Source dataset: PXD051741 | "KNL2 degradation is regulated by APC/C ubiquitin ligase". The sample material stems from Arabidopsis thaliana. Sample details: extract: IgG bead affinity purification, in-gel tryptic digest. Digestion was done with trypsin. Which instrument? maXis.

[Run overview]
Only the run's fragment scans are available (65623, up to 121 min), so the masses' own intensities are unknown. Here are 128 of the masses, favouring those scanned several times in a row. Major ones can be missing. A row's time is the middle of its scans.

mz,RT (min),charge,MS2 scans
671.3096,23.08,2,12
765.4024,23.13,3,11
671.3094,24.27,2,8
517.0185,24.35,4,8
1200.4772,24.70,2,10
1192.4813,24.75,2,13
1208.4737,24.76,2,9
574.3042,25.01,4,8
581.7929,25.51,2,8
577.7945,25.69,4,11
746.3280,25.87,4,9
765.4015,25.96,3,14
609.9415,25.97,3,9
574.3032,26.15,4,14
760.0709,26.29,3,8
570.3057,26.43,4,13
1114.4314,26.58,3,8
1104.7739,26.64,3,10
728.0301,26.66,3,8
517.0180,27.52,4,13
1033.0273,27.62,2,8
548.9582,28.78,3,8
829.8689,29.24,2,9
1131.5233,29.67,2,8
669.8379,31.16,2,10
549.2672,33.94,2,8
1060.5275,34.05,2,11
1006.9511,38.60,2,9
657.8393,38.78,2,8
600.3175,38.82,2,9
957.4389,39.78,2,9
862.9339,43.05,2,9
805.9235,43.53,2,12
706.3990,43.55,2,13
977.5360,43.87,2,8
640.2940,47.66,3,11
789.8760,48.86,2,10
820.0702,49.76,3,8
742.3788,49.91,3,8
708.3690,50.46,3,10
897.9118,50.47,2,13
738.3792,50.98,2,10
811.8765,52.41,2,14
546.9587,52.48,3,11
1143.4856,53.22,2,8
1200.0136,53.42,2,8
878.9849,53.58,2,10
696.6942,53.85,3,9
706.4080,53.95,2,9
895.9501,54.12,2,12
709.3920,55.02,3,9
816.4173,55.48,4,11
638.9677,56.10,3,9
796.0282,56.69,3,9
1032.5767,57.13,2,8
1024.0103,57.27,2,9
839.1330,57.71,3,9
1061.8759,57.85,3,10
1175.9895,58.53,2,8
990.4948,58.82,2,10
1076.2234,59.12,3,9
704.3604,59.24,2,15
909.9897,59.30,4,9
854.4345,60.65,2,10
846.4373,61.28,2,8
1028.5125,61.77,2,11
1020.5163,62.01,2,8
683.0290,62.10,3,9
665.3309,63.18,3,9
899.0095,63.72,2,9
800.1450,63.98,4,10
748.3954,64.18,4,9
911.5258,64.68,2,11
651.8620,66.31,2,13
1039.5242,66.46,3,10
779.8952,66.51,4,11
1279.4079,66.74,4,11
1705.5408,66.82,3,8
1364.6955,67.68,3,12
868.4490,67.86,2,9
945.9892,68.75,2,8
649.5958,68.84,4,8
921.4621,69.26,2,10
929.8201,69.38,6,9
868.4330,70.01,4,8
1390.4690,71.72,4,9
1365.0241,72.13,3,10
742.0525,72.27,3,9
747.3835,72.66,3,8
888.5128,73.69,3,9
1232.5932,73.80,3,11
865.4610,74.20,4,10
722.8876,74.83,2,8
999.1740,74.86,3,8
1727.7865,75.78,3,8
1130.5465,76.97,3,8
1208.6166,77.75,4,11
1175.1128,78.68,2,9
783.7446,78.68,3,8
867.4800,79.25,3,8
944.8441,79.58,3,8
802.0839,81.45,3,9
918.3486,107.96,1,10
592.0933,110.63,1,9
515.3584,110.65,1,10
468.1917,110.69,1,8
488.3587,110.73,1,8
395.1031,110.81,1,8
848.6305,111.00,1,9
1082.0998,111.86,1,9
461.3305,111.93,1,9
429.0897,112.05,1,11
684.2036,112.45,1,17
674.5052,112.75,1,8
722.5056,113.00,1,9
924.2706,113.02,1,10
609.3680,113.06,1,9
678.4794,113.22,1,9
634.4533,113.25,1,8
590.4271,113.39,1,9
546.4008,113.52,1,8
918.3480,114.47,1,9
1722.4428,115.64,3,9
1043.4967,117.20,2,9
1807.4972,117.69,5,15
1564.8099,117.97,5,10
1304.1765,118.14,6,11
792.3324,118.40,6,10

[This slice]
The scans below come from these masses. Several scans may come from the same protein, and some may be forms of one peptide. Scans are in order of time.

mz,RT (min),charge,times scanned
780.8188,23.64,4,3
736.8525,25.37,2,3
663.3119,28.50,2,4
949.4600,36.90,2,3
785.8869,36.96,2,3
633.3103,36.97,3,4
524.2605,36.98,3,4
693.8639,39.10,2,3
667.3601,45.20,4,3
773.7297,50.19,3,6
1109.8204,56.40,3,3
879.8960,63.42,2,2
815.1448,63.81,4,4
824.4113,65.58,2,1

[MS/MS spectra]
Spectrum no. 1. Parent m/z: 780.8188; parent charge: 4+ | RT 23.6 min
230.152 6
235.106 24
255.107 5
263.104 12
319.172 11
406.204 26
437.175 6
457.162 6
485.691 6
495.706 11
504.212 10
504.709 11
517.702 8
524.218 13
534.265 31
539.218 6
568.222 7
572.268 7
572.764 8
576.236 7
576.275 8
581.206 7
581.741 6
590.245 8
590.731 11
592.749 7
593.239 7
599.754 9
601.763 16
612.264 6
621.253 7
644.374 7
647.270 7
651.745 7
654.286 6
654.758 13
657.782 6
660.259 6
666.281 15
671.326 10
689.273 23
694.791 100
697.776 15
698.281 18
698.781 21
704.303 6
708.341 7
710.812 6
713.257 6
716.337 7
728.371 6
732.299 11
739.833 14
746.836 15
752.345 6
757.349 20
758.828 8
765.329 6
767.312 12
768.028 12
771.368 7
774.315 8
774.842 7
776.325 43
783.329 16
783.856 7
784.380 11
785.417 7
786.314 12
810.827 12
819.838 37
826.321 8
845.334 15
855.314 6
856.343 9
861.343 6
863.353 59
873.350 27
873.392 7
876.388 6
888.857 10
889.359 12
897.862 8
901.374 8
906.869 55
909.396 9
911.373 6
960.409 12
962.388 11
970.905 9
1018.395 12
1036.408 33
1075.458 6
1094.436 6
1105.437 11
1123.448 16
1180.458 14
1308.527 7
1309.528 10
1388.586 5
Identified fragments: 319.172 y3 +SGR; 406.204 y4 +S; 534.265 y5 +Q; 671.326 y6 +H; 873.392 y8 +DS; 960.409 y9 +S; 601.763 y11^2 +QN; 666.281 y12^2 +E; 1388.586 y13 +G; 694.791 y13^2; 776.325 y14^2 +Y; 819.838 y15^2 +S; 863.353 y16^2 +S; 906.869 y17^2 +S; 970.905 y18^2 +Q; 263.104 b2 +DF; 786.314 b7; 873.350 b8 +S; 437.175 b8^2; 1036.408 b9 +Y; 1123.448 b10 +S; 1180.458 b11 +G; 590.731 b11^2; 1308.527 b12 +Q; 654.758 b12^2; 698.281 b13^2 +S; 654.286 y6-17; 856.343 y8-17; 592.749 y11-18^2; 593.239 y11-17^2; 767.312 y14-18^2; 810.827 y15-18^2; 897.862 y17-18^2; 962.388 y18-17^2; 1018.395 b9-18; 1105.437 b10-18; 581.741 b11-18^2; 689.273 b13-18^2; 235.106 a2; 698.781 b13^2+i; 1309.528 b12+i
What it could be: {"DFSGQHNSYSGQSSSYGEQNSDSHQSSGR": "99%"}
Source protein: Hornerin (HRNR, Q86YZ3, Homo sapiens), a common contaminant

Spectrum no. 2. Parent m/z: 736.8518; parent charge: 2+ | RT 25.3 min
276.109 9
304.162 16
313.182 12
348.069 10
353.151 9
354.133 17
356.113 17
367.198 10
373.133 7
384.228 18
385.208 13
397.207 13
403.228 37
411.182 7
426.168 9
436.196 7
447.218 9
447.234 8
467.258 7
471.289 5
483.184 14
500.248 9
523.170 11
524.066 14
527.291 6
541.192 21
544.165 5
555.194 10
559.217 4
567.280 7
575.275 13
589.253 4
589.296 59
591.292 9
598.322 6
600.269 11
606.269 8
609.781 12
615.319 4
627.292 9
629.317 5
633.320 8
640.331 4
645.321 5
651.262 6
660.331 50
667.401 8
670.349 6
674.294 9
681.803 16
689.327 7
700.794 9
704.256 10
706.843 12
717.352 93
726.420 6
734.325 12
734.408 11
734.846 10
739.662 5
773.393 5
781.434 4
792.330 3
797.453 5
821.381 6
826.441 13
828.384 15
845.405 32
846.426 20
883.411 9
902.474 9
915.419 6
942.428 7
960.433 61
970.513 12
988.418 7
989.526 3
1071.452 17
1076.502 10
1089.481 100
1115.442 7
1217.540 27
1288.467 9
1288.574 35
Identified fragments: 304.162 y2 +ER; 403.228 y3 +V; 589.296 y5 +EG; 717.352 y6 +Q; 615.319 y12^2; 600.269 b6
What it could be: {"ENPATSGVQEGVER": "90%"}
Source protein: AAA+ ATPase domain-containing protein (AN1_LOCUS5205, A0A654EVY0)

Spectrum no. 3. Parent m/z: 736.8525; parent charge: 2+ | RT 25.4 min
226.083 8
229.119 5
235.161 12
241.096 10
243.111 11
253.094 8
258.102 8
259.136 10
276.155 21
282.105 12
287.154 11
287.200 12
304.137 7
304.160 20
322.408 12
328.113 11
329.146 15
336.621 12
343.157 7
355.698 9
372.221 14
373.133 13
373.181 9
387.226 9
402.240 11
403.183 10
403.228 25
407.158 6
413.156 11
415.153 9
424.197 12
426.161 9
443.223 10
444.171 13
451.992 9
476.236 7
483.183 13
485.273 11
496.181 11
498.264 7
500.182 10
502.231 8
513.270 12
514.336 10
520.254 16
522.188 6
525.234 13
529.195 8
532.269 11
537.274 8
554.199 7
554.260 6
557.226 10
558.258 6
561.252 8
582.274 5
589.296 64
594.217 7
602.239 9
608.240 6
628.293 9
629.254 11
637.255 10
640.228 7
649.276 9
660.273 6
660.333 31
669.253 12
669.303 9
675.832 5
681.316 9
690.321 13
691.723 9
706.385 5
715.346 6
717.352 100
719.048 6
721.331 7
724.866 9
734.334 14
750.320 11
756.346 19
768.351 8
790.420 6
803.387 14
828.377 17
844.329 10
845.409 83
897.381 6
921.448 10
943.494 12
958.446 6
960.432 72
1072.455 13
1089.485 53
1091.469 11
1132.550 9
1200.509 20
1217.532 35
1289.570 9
Same precursor as scan 2 and at about the same time. Recurring here: scan 2's y2, y3, y5 and y6.
Identified fragments: 304.160 y2 +ER; 403.228 y3 +V; 589.296 y5 +EG; 717.352 y6 +Q; 1132.550 y11; 756.346 b8; 443.223 y4-17; 558.258 y11-17^2; 226.083 b2-18
What it could be: {"ENPATSGVQEGVER": "90%"}
Source protein: AAA+ ATPase domain-containing protein (AN1_LOCUS5205, A0A654EVY0)

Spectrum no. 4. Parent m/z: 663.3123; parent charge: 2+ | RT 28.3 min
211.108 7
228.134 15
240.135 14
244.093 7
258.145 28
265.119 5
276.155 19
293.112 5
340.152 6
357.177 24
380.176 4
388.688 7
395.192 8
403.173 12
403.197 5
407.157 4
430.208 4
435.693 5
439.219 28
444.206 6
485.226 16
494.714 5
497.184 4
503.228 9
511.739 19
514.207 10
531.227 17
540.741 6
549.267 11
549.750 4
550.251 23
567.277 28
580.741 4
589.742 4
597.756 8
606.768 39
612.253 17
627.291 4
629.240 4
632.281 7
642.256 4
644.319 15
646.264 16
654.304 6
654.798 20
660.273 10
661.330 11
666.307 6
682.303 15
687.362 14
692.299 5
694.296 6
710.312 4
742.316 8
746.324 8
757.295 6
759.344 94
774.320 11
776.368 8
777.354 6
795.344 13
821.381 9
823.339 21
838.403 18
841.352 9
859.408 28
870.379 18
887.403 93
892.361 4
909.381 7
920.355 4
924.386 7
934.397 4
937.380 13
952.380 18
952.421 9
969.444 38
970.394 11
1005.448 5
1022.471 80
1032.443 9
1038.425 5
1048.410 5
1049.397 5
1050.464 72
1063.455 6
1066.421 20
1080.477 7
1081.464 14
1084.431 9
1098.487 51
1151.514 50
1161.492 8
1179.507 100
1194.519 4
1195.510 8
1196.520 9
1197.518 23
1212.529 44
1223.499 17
Identified fragments: 276.155 y2 +EK; 439.219 y3 +Y; 567.277 y4 +Q; 682.303 y5 +D; 838.403 y6 +R; 969.444 y7 +M; 485.226 y7^2; 1098.487 y8 +E; 549.750 y8^2; 1212.529 y9 +N; 606.768 y9^2; 228.134 b2 +LN; 357.177 b3 +E; 644.319 b5 +MR; 759.344 b6 +D; 380.176 b6^2; 887.403 b7 +Q; 444.206 b7^2; 1050.464 b8 +Y; 1179.507 b9 +E; 258.145 y2-18; 549.267 y4-18; 550.251 y4-17; 821.381 y6-17; 952.421 y7-17; 1080.477 y8-18; 1081.464 y8-17; 540.741 y8-18^2; 1194.519 y9-18; 1195.510 y9-17; 211.108 b2-17; 340.152 b3-17; 627.291 b5-17; 742.316 b6-17; 870.379 b7-17; 435.693 b7-17^2; 1161.492 b9-18; 859.408 a7; 1022.471 a8; 1151.514 a9; 654.304 parent-18^2; 654.798 parent-17^2; 244.093 internal-NE; 265.119 internal-YE-28; 293.112 internal-YE; 403.173 internal-MRD; 407.157 internal-DQY; 1196.520 y9-17+i
What it could be: {"LNEMRDQYEK": "99%"}
Source protein: Keratin, type I cytoskeletal 14 (KRT14, P02533, Homo sapiens) (or a close relative), a common contaminant

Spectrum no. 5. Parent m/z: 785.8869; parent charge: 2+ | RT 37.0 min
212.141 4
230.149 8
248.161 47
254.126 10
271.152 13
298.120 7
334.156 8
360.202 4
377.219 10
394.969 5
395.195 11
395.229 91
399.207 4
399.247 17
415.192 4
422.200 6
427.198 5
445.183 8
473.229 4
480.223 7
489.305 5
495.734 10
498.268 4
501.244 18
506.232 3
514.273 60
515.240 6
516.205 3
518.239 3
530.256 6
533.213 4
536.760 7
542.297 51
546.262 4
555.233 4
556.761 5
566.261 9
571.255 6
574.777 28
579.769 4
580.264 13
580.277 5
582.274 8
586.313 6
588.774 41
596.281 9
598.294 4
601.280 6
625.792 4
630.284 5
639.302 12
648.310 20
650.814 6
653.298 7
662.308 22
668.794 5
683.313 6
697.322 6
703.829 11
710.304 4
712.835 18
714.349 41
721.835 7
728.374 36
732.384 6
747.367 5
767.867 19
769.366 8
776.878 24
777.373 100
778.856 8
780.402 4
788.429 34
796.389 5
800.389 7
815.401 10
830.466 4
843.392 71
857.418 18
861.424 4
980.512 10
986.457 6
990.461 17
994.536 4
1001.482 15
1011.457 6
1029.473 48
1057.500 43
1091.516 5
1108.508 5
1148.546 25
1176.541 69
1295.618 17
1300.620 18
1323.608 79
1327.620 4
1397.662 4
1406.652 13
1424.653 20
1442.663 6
Identified fragments: 248.161 y2 +TK; 395.229 y3 +F; 542.297 y4 +F; 728.374 y5 +W; 857.418 y6 +E; 986.457 y7 +E; 1057.500 y8 +A; 1300.620 y10 +KD; 650.814 y10^2; 271.152 b2 +NR; 399.247 b3 +K; 514.273 b4 +D; 714.349 b6 +AE; 843.392 b7 +E; 422.200 b7^2; 1029.473 b8 +W; 515.240 b8^2; 1176.541 b9 +F; 588.774 b9^2; 1323.608 b10 +F; 662.308 b10^2; 1424.653 b11 +T; 712.835 b11^2; 230.149 y2-18; 377.219 y3-18; 254.126 b2-17; 697.322 b6-17; 1011.457 b8-18; 506.232 b8-18^2; 579.769 b9-18^2; 580.264 b9-17^2; 653.298 b10-18^2; 1406.652 b11-18; 703.829 b11-18^2; 815.401 a7; 1001.482 a8; 1148.546 a9; 1295.618 a10; 776.878 parent-18^2; 777.373 parent-17^2; 334.156 internal-WF; 516.205 internal-AEEW; 582.274 internal-WFFT; 580.277 b9-18^2+i
What it could be: {"NRKDAEEWFFTK": "99%"}
Source protein: Keratin, type I cytoskeletal 14 (KRT14, P02533, Homo sapiens) (or a close relative), a common contaminant

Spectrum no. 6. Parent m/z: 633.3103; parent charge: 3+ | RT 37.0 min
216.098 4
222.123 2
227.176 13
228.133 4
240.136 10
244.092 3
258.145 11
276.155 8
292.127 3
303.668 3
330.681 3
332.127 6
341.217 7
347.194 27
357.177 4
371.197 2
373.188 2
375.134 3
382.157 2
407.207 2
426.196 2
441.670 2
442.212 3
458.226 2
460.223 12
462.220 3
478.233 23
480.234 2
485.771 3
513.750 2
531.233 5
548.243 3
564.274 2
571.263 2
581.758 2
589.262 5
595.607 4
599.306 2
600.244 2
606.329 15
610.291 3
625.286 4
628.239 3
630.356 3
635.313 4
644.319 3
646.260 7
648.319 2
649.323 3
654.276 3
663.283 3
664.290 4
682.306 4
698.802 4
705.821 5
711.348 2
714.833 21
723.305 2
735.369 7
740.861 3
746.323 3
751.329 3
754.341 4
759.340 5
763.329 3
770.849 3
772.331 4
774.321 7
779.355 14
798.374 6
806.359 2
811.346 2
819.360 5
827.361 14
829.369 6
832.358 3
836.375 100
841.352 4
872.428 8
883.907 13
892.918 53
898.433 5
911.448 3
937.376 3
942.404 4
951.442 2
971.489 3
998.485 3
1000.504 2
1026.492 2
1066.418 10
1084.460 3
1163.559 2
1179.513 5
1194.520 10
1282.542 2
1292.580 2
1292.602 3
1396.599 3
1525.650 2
Identified fragments: 276.155 y2 +EK; 347.194 y3 +A; 478.233 y4 +M; 606.329 y5 +K; 303.668 y5^2; 735.369 y6 +E; 898.433 y7 +Y; 1026.492 y8 +Q; 513.750 y8^2; 571.263 y9^2 +D; 714.833 y11^2 +MR; 779.355 y12^2 +E; 836.375 y13^2 +N; 892.918 y14^2 +L; 227.176 b2 +IL; 341.217 b3 +N; 872.428 b7; 1163.559 b9 +QY; 1292.602 b10 +E; 258.145 y2-18; 460.223 y4-18; 705.821 y11-18^2; 770.849 y12-17^2; 827.361 y13-18^2; 883.907 y14-18^2; 216.098 internal-NE-28; 228.133 internal-LN; 244.092 internal-NE; 292.127 internal-QY; 332.127 internal-MAE; 357.177 internal-LNE; 375.134 internal-NEM; 531.233 internal-NEMR
What it could be: {"ILNEMRDQYEKMAEK": "99%"}
Source protein: Keratin, type I cytoskeletal 14 (KRT14, P02533, Homo sapiens) (or a close relative), a common contaminant

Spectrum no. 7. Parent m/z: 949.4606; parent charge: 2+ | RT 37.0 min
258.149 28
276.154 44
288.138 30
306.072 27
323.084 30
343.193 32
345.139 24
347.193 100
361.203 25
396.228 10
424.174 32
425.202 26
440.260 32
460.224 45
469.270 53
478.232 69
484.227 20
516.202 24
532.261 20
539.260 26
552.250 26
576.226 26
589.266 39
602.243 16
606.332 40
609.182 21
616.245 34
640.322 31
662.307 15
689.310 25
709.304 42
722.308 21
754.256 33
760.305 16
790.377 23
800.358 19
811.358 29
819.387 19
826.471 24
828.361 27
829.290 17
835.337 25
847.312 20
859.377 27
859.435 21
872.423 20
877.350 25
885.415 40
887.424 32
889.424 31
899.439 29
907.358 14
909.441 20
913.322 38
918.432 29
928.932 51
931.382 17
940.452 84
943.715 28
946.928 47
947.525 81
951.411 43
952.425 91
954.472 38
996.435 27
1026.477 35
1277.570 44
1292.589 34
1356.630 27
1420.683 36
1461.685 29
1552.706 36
The same neutral mass as scan 6, at another charge and at about the same time. The peaks in common include scan 6's b7, b10, y2, y3, y4, y5 and y8.
Identified fragments: 276.154 y2 +EK; 347.193 y3 +A; 478.232 y4 +M; 606.332 y5 +K; 1026.477 y8 +QYE; 872.423 b7; 1292.589 b10 +QYE; 1420.683 b11 +K; 258.149 y2-18; 460.224 y4-18; 940.452 parent-18^2; 552.250 internal-YEKM
What it could be: {"ILNEMRDQYEKMAEK": "90%"}
Source protein: Keratin, type I cytoskeletal 14 (KRT14, P02533, Homo sapiens) (or a close relative), a common contaminant

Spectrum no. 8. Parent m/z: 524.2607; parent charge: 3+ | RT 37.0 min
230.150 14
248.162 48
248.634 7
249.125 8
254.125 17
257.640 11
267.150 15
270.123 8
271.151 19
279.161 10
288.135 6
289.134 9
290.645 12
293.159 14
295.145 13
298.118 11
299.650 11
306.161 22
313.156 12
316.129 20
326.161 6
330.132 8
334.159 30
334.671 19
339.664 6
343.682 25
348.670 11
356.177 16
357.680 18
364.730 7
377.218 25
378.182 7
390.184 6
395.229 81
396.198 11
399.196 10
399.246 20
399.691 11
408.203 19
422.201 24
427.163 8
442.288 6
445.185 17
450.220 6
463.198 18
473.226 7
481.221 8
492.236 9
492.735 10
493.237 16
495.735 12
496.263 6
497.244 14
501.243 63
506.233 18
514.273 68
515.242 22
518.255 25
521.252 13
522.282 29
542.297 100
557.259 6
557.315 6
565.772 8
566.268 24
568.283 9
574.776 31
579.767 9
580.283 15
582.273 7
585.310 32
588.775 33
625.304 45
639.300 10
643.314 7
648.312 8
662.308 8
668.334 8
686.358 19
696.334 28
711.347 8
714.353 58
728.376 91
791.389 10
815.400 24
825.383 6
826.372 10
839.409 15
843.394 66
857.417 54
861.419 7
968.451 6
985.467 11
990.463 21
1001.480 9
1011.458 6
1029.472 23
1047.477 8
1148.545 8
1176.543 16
Same neutral mass as scan 5, at another charge and at about the same time. Shared peaks include that scan's b9, b9^2, b10^2, y2, y3, y4, y5 and y6.
Identified fragments: 248.162 y2 +TK; 395.229 y3 +F; 542.297 y4 +F; 728.376 y5 +W; 857.417 y6 +E; 271.151 b2 +NR; 399.246 b3 +K; 514.273 b4 +D; 257.640 b4^2; 585.310 b5 +A; 293.159 b5^2; 714.353 b6 +E; 357.680 b6^2; 843.394 b7 +E; 422.201 b7^2; 1029.472 b8 +W; 515.242 b8^2; 1176.543 b9 +F; 588.775 b9^2; 662.308 b10^2 +F; 230.150 y2-18; 377.218 y3-18; 711.347 y5-17; 356.177 y5-17^2; 839.409 y6-18; 968.451 y7-18; 254.125 b2-17; 496.263 b4-18; 497.244 b4-17; 248.634 b4-18^2; 249.125 b4-17^2; 568.283 b5-17; 348.670 b6-18^2; 825.383 b7-18; 826.372 b7-17; 1011.458 b8-18; 506.233 b8-18^2; 579.767 b9-18^2; 557.315 a5; 686.358 a6; 815.400 a7; 1001.480 a8; 1148.545 a9; 518.255 parent-18^3; 267.150 internal-FF-28; 288.135 internal-EW-28; 295.145 internal-FF; 298.118 internal-EW-18; 316.129 internal-EW; 330.132 internal-AEE; 445.185 internal-EWF-18; 463.198 internal-EWF; 481.221 internal-WFF; 582.273 internal-WFFT
What it could be: {"NRKDAEEWFFTK": "99%"}
Source protein: Keratin, type I cytoskeletal 14 (KRT14, P02533, Homo sapiens) (or a close relative), a common contaminant

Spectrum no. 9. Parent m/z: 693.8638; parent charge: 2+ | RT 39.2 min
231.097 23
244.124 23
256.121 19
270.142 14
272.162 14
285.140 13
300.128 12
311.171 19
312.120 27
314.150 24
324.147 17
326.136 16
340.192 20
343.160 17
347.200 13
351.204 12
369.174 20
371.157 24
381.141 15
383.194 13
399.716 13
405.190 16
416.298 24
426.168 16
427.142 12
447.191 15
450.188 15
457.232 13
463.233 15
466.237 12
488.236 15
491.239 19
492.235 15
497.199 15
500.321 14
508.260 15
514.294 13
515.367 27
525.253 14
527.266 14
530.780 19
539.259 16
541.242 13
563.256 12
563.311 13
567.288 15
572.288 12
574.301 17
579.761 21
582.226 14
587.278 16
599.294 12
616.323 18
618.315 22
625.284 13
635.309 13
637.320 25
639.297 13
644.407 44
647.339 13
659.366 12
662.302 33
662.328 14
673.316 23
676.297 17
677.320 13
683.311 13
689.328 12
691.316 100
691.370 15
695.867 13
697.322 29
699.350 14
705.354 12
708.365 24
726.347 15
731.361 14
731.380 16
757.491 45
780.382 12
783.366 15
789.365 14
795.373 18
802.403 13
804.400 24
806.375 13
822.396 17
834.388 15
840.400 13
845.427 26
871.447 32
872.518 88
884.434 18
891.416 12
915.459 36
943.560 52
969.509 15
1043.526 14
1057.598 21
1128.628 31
Identified fragments: 416.298 y3 +KIR; 515.367 y4 +V; 644.407 y5 +E; 757.491 y6 +L; 872.518 y7 +D; 943.560 y8 +A; 1057.598 y9 +N; 1128.628 y10 +A; 312.120 b3-18; 426.168 b4-18; 427.142 b4-17; 497.199 b5-18; 231.097 a2; 457.232 internal-DLEV
What it could be: {"EEANADLEVKIR": "99%"}
Source protein: Keratin, type I cytoskeletal 14 (KRT14, P02533, Homo sapiens) (or a close relative), a common contaminant

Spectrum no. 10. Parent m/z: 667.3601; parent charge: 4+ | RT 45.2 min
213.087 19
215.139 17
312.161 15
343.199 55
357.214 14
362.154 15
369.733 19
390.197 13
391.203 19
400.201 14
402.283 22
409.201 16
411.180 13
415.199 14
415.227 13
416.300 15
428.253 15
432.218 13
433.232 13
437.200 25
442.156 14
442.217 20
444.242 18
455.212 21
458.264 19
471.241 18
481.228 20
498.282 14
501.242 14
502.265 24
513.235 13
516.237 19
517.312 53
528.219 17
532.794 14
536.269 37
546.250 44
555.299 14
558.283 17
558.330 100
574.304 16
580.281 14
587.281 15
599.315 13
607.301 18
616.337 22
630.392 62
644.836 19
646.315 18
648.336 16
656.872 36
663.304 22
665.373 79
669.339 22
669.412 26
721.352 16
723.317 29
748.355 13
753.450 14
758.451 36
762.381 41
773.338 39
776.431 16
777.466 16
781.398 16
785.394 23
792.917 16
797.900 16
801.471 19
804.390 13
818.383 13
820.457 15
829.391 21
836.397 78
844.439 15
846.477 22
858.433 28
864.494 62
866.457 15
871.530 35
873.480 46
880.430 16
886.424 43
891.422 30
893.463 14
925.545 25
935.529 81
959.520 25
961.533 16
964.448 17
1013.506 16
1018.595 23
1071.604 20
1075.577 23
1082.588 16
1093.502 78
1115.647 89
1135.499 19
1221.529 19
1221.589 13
Identified fragments: 402.283 y3 +KVR; 517.312 y4 +D; 630.392 y5 +I; 777.466 y6 +F; 864.494 y7 +S; 935.529 y8 +A; 1082.588 y9 +F; 776.431 y13^2; 558.283 b9^2; 792.917 b13^2; 866.457 b14^2 +F; 1075.577 b18^2; 846.477 y7-18; 532.794 y9-18^2; 213.087 b2-17; 893.463 b15-17^2
What it could be: {"TQEREQIMVLNNKFASFIDKVR": "90%"}

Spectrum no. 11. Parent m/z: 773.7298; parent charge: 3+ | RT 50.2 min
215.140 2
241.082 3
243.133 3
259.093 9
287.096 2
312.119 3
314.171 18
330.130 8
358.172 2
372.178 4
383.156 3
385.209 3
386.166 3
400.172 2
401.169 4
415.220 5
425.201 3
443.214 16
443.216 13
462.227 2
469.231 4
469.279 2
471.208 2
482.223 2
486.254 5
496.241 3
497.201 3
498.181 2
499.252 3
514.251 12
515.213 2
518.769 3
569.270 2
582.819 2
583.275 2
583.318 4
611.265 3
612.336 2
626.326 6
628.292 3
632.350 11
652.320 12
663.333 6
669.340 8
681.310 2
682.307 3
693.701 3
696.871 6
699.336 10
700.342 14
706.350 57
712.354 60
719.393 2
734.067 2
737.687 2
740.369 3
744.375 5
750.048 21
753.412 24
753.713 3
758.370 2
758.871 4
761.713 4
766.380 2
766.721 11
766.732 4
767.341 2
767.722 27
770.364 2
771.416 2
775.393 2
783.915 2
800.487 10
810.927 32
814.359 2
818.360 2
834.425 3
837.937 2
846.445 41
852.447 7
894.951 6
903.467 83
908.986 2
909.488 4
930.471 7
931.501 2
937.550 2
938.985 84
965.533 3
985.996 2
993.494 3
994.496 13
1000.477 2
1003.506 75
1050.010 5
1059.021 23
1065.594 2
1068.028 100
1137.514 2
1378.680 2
Identified fragments: 652.320 y4; 767.341 y5 +D; 462.227 y6^2 +R; 518.769 y7^2 +I; 582.819 y8^2 +K; 632.350 y9^2 +V; 696.871 y10^2 +E; 753.412 y11^2 +L; 810.927 y12^2 +D; 846.445 y13^2 +A; 903.467 y14^2 +N; 938.985 y15^2 +A; 1003.506 y16^2 +E; 669.340 y16^3; 1068.028 y17^2 +E; 712.354 y17^3; 750.048 y18^3 +L; 314.171 b3 +ALE; 443.214 b4 +E; 514.251 b5 +A; 628.292 b6 +N; 699.336 b7 +A; 814.359 b8 +D; 834.425 b15^2; 837.937 y13-17^2; 894.951 y14-17^2; 930.471 y15-17^2; 994.496 y16-18^2; 1059.021 y17-18^2; 425.201 b4-18; 496.241 b5-18; 611.265 b6-17; 682.307 b7-17; 415.220 a4; 486.254 a5; 767.722 parent-18^3; 215.140 internal-LE-28; 241.082 internal-EE-18; 243.133 internal-LE; 259.093 internal-EE; 312.119 internal-EEA-18; 330.130 internal-EEA; 372.178 internal-LEE; 386.166 internal-EANA
What it could be: {"ALEEANADLEVKIRDWYQR": "99%"}
Source protein: Keratin, type I cytoskeletal 14 (KRT14, P02533, Homo sapiens) (or a close relative), a common contaminant

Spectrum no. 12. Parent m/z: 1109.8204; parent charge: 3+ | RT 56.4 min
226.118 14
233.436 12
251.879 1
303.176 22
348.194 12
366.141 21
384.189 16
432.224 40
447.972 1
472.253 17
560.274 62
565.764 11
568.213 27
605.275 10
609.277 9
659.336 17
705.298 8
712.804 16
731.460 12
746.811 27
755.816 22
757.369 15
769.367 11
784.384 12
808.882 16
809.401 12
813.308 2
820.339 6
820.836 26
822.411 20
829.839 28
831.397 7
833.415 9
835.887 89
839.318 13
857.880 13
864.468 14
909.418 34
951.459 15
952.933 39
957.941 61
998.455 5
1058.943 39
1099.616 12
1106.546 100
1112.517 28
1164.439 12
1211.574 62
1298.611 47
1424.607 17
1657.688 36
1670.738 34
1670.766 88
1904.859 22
Identified fragments: 303.176 y2 +QR; 432.224 y3 +E; 560.274 y4 +Q; 659.336 y5 +V; 822.411 y6 +Y; 951.459 y7 +E; 1211.574 y9 +PY; 1298.611 y10 +S; 1670.766 y14; 835.887 y14^2; 909.418 y15^2 +F; 1904.859 y16 +S; 952.933 y16^2; 568.213 b6; 755.816 b16^2; 1657.688 b17 +F; 1058.943 b22^2; 746.811 b16-18^2; 820.339 b17-18^2; 820.836 b17-17^2; 348.194 internal-FLS
What it could be: {"GGSNHDGGSSGSYFLSFPSSTSPYEYVQEQR": "90%"}
Source protein: Hornerin (HRNR, Q86YZ3, Homo sapiens), a common contaminant

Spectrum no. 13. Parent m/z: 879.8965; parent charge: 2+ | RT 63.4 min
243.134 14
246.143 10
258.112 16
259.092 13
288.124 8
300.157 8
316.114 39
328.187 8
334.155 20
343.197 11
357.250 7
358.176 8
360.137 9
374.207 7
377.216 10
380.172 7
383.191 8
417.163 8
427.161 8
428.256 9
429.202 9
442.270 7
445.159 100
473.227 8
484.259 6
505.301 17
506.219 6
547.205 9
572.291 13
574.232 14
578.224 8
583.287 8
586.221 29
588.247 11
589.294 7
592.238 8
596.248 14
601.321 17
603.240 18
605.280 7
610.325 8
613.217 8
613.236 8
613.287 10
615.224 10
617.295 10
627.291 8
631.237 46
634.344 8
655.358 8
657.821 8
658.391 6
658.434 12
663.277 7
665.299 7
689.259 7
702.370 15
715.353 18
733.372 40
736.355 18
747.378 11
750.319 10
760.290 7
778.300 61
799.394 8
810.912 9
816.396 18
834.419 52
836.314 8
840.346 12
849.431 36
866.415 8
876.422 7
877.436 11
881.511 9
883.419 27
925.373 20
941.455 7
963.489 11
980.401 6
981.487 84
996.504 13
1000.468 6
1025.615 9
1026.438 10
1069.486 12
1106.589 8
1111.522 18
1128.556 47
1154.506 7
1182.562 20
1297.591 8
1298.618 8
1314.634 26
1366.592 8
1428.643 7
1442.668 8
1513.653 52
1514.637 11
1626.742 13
Identified fragments: 246.143 y2 +LN; 605.280 y5 +TEE; 733.372 y6 +K; 834.419 y7 +T; 981.487 y8 +F; 1128.556 y9 +F; 1314.634 y10 +W; 657.821 y10^2; 316.114 b3 +DAE; 445.159 b4 +E; 631.237 b5 +W; 778.300 b6 +F; 925.373 b7 +F; 1154.506 b9 +TK; 1513.653 b12 +TEE; 1626.742 b13 +L; 588.247 y5-17; 715.353 y6-18; 963.489 y8-18; 1111.522 y9-17; 613.217 b5-18; 760.290 b6-18; 1366.592 b11-18; 417.163 a4; 603.240 a5; 243.134 internal-EL; 259.092 internal-EE; 334.155 internal-WF; 360.137 internal-TEE; 377.216 internal-FTK; 473.227 internal-TEEL; 592.238 internal-EEWF
What it could be: {"DAEEWFFTKTEELN": "99%"}
Source protein: Keratin, type I cytoskeletal 14 (KRT14, P02533, Homo sapiens) (or a close relative), a common contaminant

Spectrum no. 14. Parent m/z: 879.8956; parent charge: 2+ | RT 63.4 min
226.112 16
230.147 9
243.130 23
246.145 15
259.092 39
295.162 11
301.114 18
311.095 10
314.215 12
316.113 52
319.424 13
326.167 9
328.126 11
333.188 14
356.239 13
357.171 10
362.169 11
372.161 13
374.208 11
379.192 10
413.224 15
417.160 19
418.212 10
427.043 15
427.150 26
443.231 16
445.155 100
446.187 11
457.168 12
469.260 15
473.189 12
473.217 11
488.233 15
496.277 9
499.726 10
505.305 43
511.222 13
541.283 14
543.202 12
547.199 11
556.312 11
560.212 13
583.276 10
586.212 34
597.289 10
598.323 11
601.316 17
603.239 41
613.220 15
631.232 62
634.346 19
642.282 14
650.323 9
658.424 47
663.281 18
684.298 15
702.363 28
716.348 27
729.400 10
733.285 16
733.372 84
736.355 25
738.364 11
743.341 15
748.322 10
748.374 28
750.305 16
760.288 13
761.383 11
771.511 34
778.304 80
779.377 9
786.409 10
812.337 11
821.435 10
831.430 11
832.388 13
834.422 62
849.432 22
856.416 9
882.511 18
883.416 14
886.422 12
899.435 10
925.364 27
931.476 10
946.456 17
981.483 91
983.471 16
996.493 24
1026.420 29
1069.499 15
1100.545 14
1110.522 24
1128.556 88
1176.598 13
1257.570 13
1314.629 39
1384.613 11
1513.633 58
Same precursor as scan 13 and at about the same time. Shared peaks include that scan's b7, b12, y2, y6, y7, y8, y9 and y10.
Identified fragments: 246.145 y2 +LN; 733.372 y6; 834.422 y7 +T; 981.483 y8 +F; 1128.556 y9 +F; 1314.629 y10 +W; 316.113 b3 +DAE; 445.155 b4 +E; 631.232 b5 +W; 778.304 b6 +F; 925.364 b7 +F; 1026.420 b8 +T; 1384.613 b11 +KTE; 1513.633 b12 +E; 357.171 y3-18; 716.348 y6-17; 427.150 b4-18; 613.220 b5-18; 760.288 b6-18; 684.298 b11-17^2; 748.322 b12-18^2; 417.160 a4; 603.239 a5; 750.305 a6; 230.147 internal-TK; 259.092 internal-EE; 488.233 internal-KTEE
What it could be: {"DAEEWFFTKTEELN": "99%"}
Source protein: Keratin, type I cytoskeletal 14 (KRT14, P02533, Homo sapiens) (or a close relative), a common contaminant

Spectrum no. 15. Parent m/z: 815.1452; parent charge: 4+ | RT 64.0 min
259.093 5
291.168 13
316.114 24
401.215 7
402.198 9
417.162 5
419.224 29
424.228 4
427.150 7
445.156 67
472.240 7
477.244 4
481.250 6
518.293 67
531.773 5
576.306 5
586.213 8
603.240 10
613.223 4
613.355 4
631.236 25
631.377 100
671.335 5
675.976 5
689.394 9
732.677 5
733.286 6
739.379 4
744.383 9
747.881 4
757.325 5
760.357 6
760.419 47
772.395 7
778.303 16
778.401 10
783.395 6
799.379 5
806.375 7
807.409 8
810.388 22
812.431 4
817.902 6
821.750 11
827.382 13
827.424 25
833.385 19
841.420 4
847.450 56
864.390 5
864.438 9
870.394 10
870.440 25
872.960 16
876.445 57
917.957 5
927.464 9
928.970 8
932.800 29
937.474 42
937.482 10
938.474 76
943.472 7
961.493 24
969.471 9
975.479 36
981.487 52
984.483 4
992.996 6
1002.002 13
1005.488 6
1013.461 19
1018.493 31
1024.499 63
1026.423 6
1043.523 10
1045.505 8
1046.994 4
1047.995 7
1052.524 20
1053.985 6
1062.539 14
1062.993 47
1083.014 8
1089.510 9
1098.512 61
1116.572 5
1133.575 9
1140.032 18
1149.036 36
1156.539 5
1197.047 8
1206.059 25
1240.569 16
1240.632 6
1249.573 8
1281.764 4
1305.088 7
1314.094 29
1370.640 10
Against scan 13, this peptide measures about 1498.77 Da heavier. The peaks in common include that scan's b3, b4, b5 and b6.
Identified fragments: 291.168 y3 +SGK; 419.224 y4 +Q; 518.293 y5 +V; 631.377 y6 +L; 760.419 y7 +E; 847.450 y8 +S; 424.228 y8^2; 961.493 y9 +N; 481.250 y9^2; 1062.539 y10 +T; 531.773 y10^2; 1133.575 y11 +A; 872.960 y16^2; 937.482 y17^2 +E; 1002.002 y18^2 +E; 1052.524 y19^2 +T; 1116.572 y20^2 +K; 778.401 y21^3 +T; 1240.632 y22^2 +F; 827.424 y22^3; 876.445 y23^3 +F; 938.474 y24^3 +W; 981.487 y25^3 +E; 1024.499 y26^3 +E; 316.114 b3 +DAE; 445.156 b4 +E; 631.236 b5 +W; 778.303 b6 +F; 1026.423 b8 +FT; 757.325 b12^2; 1013.461 b16^2; 675.976 b16^3; 1062.993 b17^2 +V; 1098.512 b18^2 +A; 732.677 b18^3; 1149.036 b19^2 +T; 1206.059 b20^2 +N; 1249.573 b21^2 +S; 833.385 b21^3; 1314.094 b22^2 +E; 1370.640 b23^2 +L; 401.215 y4-18; 402.198 y4-17; 472.240 y9-18^2; 1045.505 y10-17; 807.409 y15-18^2; 928.970 y17-17^2; 992.996 y18-18^2; 1043.523 y19-18^2; 613.223 b5-18; 1053.985 b17-18^2; 1089.510 b18-18^2; 1140.032 b19-18^2; 1197.047 b20-18^2; 1240.569 b21-18^2; 1305.088 b22-18^2; 417.162 a4; 603.240 a5; 259.093 internal-EE
What it could be: {"DAEEWFFTKTEELNREVATNSELVQSGK": "99%"}
Source protein: Keratin, type I cytoskeletal 14 (KRT14, P02533, Homo sapiens) (or a close relative), a common contaminant

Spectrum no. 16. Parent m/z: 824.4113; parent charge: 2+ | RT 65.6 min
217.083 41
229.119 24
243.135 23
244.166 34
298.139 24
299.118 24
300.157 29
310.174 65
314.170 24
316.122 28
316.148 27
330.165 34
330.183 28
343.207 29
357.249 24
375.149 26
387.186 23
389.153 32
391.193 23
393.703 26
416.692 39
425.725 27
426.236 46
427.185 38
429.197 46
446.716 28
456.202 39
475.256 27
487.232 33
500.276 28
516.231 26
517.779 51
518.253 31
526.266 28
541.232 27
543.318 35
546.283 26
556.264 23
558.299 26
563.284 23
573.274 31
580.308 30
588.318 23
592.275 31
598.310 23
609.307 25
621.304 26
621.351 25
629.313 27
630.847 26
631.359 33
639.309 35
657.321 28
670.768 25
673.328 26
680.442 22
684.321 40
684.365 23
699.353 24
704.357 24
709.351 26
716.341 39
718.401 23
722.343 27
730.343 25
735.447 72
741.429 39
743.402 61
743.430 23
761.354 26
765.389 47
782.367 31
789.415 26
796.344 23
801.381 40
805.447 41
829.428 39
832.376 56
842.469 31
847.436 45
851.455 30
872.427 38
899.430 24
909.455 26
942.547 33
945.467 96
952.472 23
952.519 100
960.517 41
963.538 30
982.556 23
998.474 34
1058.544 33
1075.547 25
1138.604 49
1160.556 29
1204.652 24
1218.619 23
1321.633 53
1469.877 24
Identified fragments: 631.359 y5; 718.401 y6 +S; 847.436 y7 +E; 960.517 y8 +I; 300.157 b3 +ADL; 429.197 b4 +E; 801.381 b7 +MQI; 243.135 y2-18; 500.276 y4-18; 829.428 y7-18; 621.304 b11-17^2
What it could be: {"ADLEMQIESLKEEL": "85%", "another sequence or form": "15%"}
Source protein: Keratin, type I cytoskeletal 14 (KRT14, P02533, Homo sapiens) (or a close relative), a common contaminant

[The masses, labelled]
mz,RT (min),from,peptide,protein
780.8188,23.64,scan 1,DFSGQHNSYSGQSSSYGEQNSDSHQSSGR,"HRNR of Homo sapiens, a contaminant"
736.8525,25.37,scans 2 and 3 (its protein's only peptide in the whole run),ENPATSGVQEGVER,AAA+ ATPase domain-containing protein (A0A654EVY0) (rests on one peptide)
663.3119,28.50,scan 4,LNEMRDQYEK,"KRT14 of Homo sapiens (or a close relative), a contaminant"
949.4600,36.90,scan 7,ILNEMRDQYEKMAEK,"KRT14 of Homo sapiens (or a close relative), a contaminant"
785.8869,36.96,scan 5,NRKDAEEWFFTK,"KRT14 of Homo sapiens (or a close relative), a contaminant"
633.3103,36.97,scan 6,ILNEMRDQYEKMAEK,"KRT14 of Homo sapiens (or a close relative), a contaminant"
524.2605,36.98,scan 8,NRKDAEEWFFTK,"KRT14 of Homo sapiens (or a close relative), a contaminant"
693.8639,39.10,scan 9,EEANADLEVKIR,"KRT14 of Homo sapiens (or a close relative), a contaminant"
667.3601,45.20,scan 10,TQEREQIMVLNNKFASFIDKVR,-
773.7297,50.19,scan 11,ALEEANADLEVKIRDWYQR,"KRT14 of Homo sapiens (or a close relative), a contaminant"
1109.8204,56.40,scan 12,GGSNHDGGSSGSYFLSFPSSTSPYEYVQEQR,"HRNR of Homo sapiens, a contaminant"
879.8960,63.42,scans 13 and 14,DAEEWFFTKTEELN,"KRT14 of Homo sapiens (or a close relative), a contaminant"
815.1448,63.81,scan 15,DAEEWFFTKTEELNREVATNSELVQSGK,"KRT14 of Homo sapiens (or a close relative), a contaminant"
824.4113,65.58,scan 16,ADLEMQIESLKEEL,"KRT14 of Homo sapiens (or a close relative), a contaminant"

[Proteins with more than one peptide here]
- Scans 1 and 12: 2 peptides of Hornerin (HRNR, Q86YZ3, Homo sapiens), a common contaminant. These scans cover residues 164-192 and 2815-2845 of its 2850 residues.
- Scans 4, 5, 6, 7, 8, 9, 11, 13, 14, 15 and 16: 8 peptides of Keratin, type I cytoskeletal 14 (KRT14, P02533, Homo sapiens), a common contaminant. These scans cover residues 135-153, 233-246 and 283-328 of its 472 residues.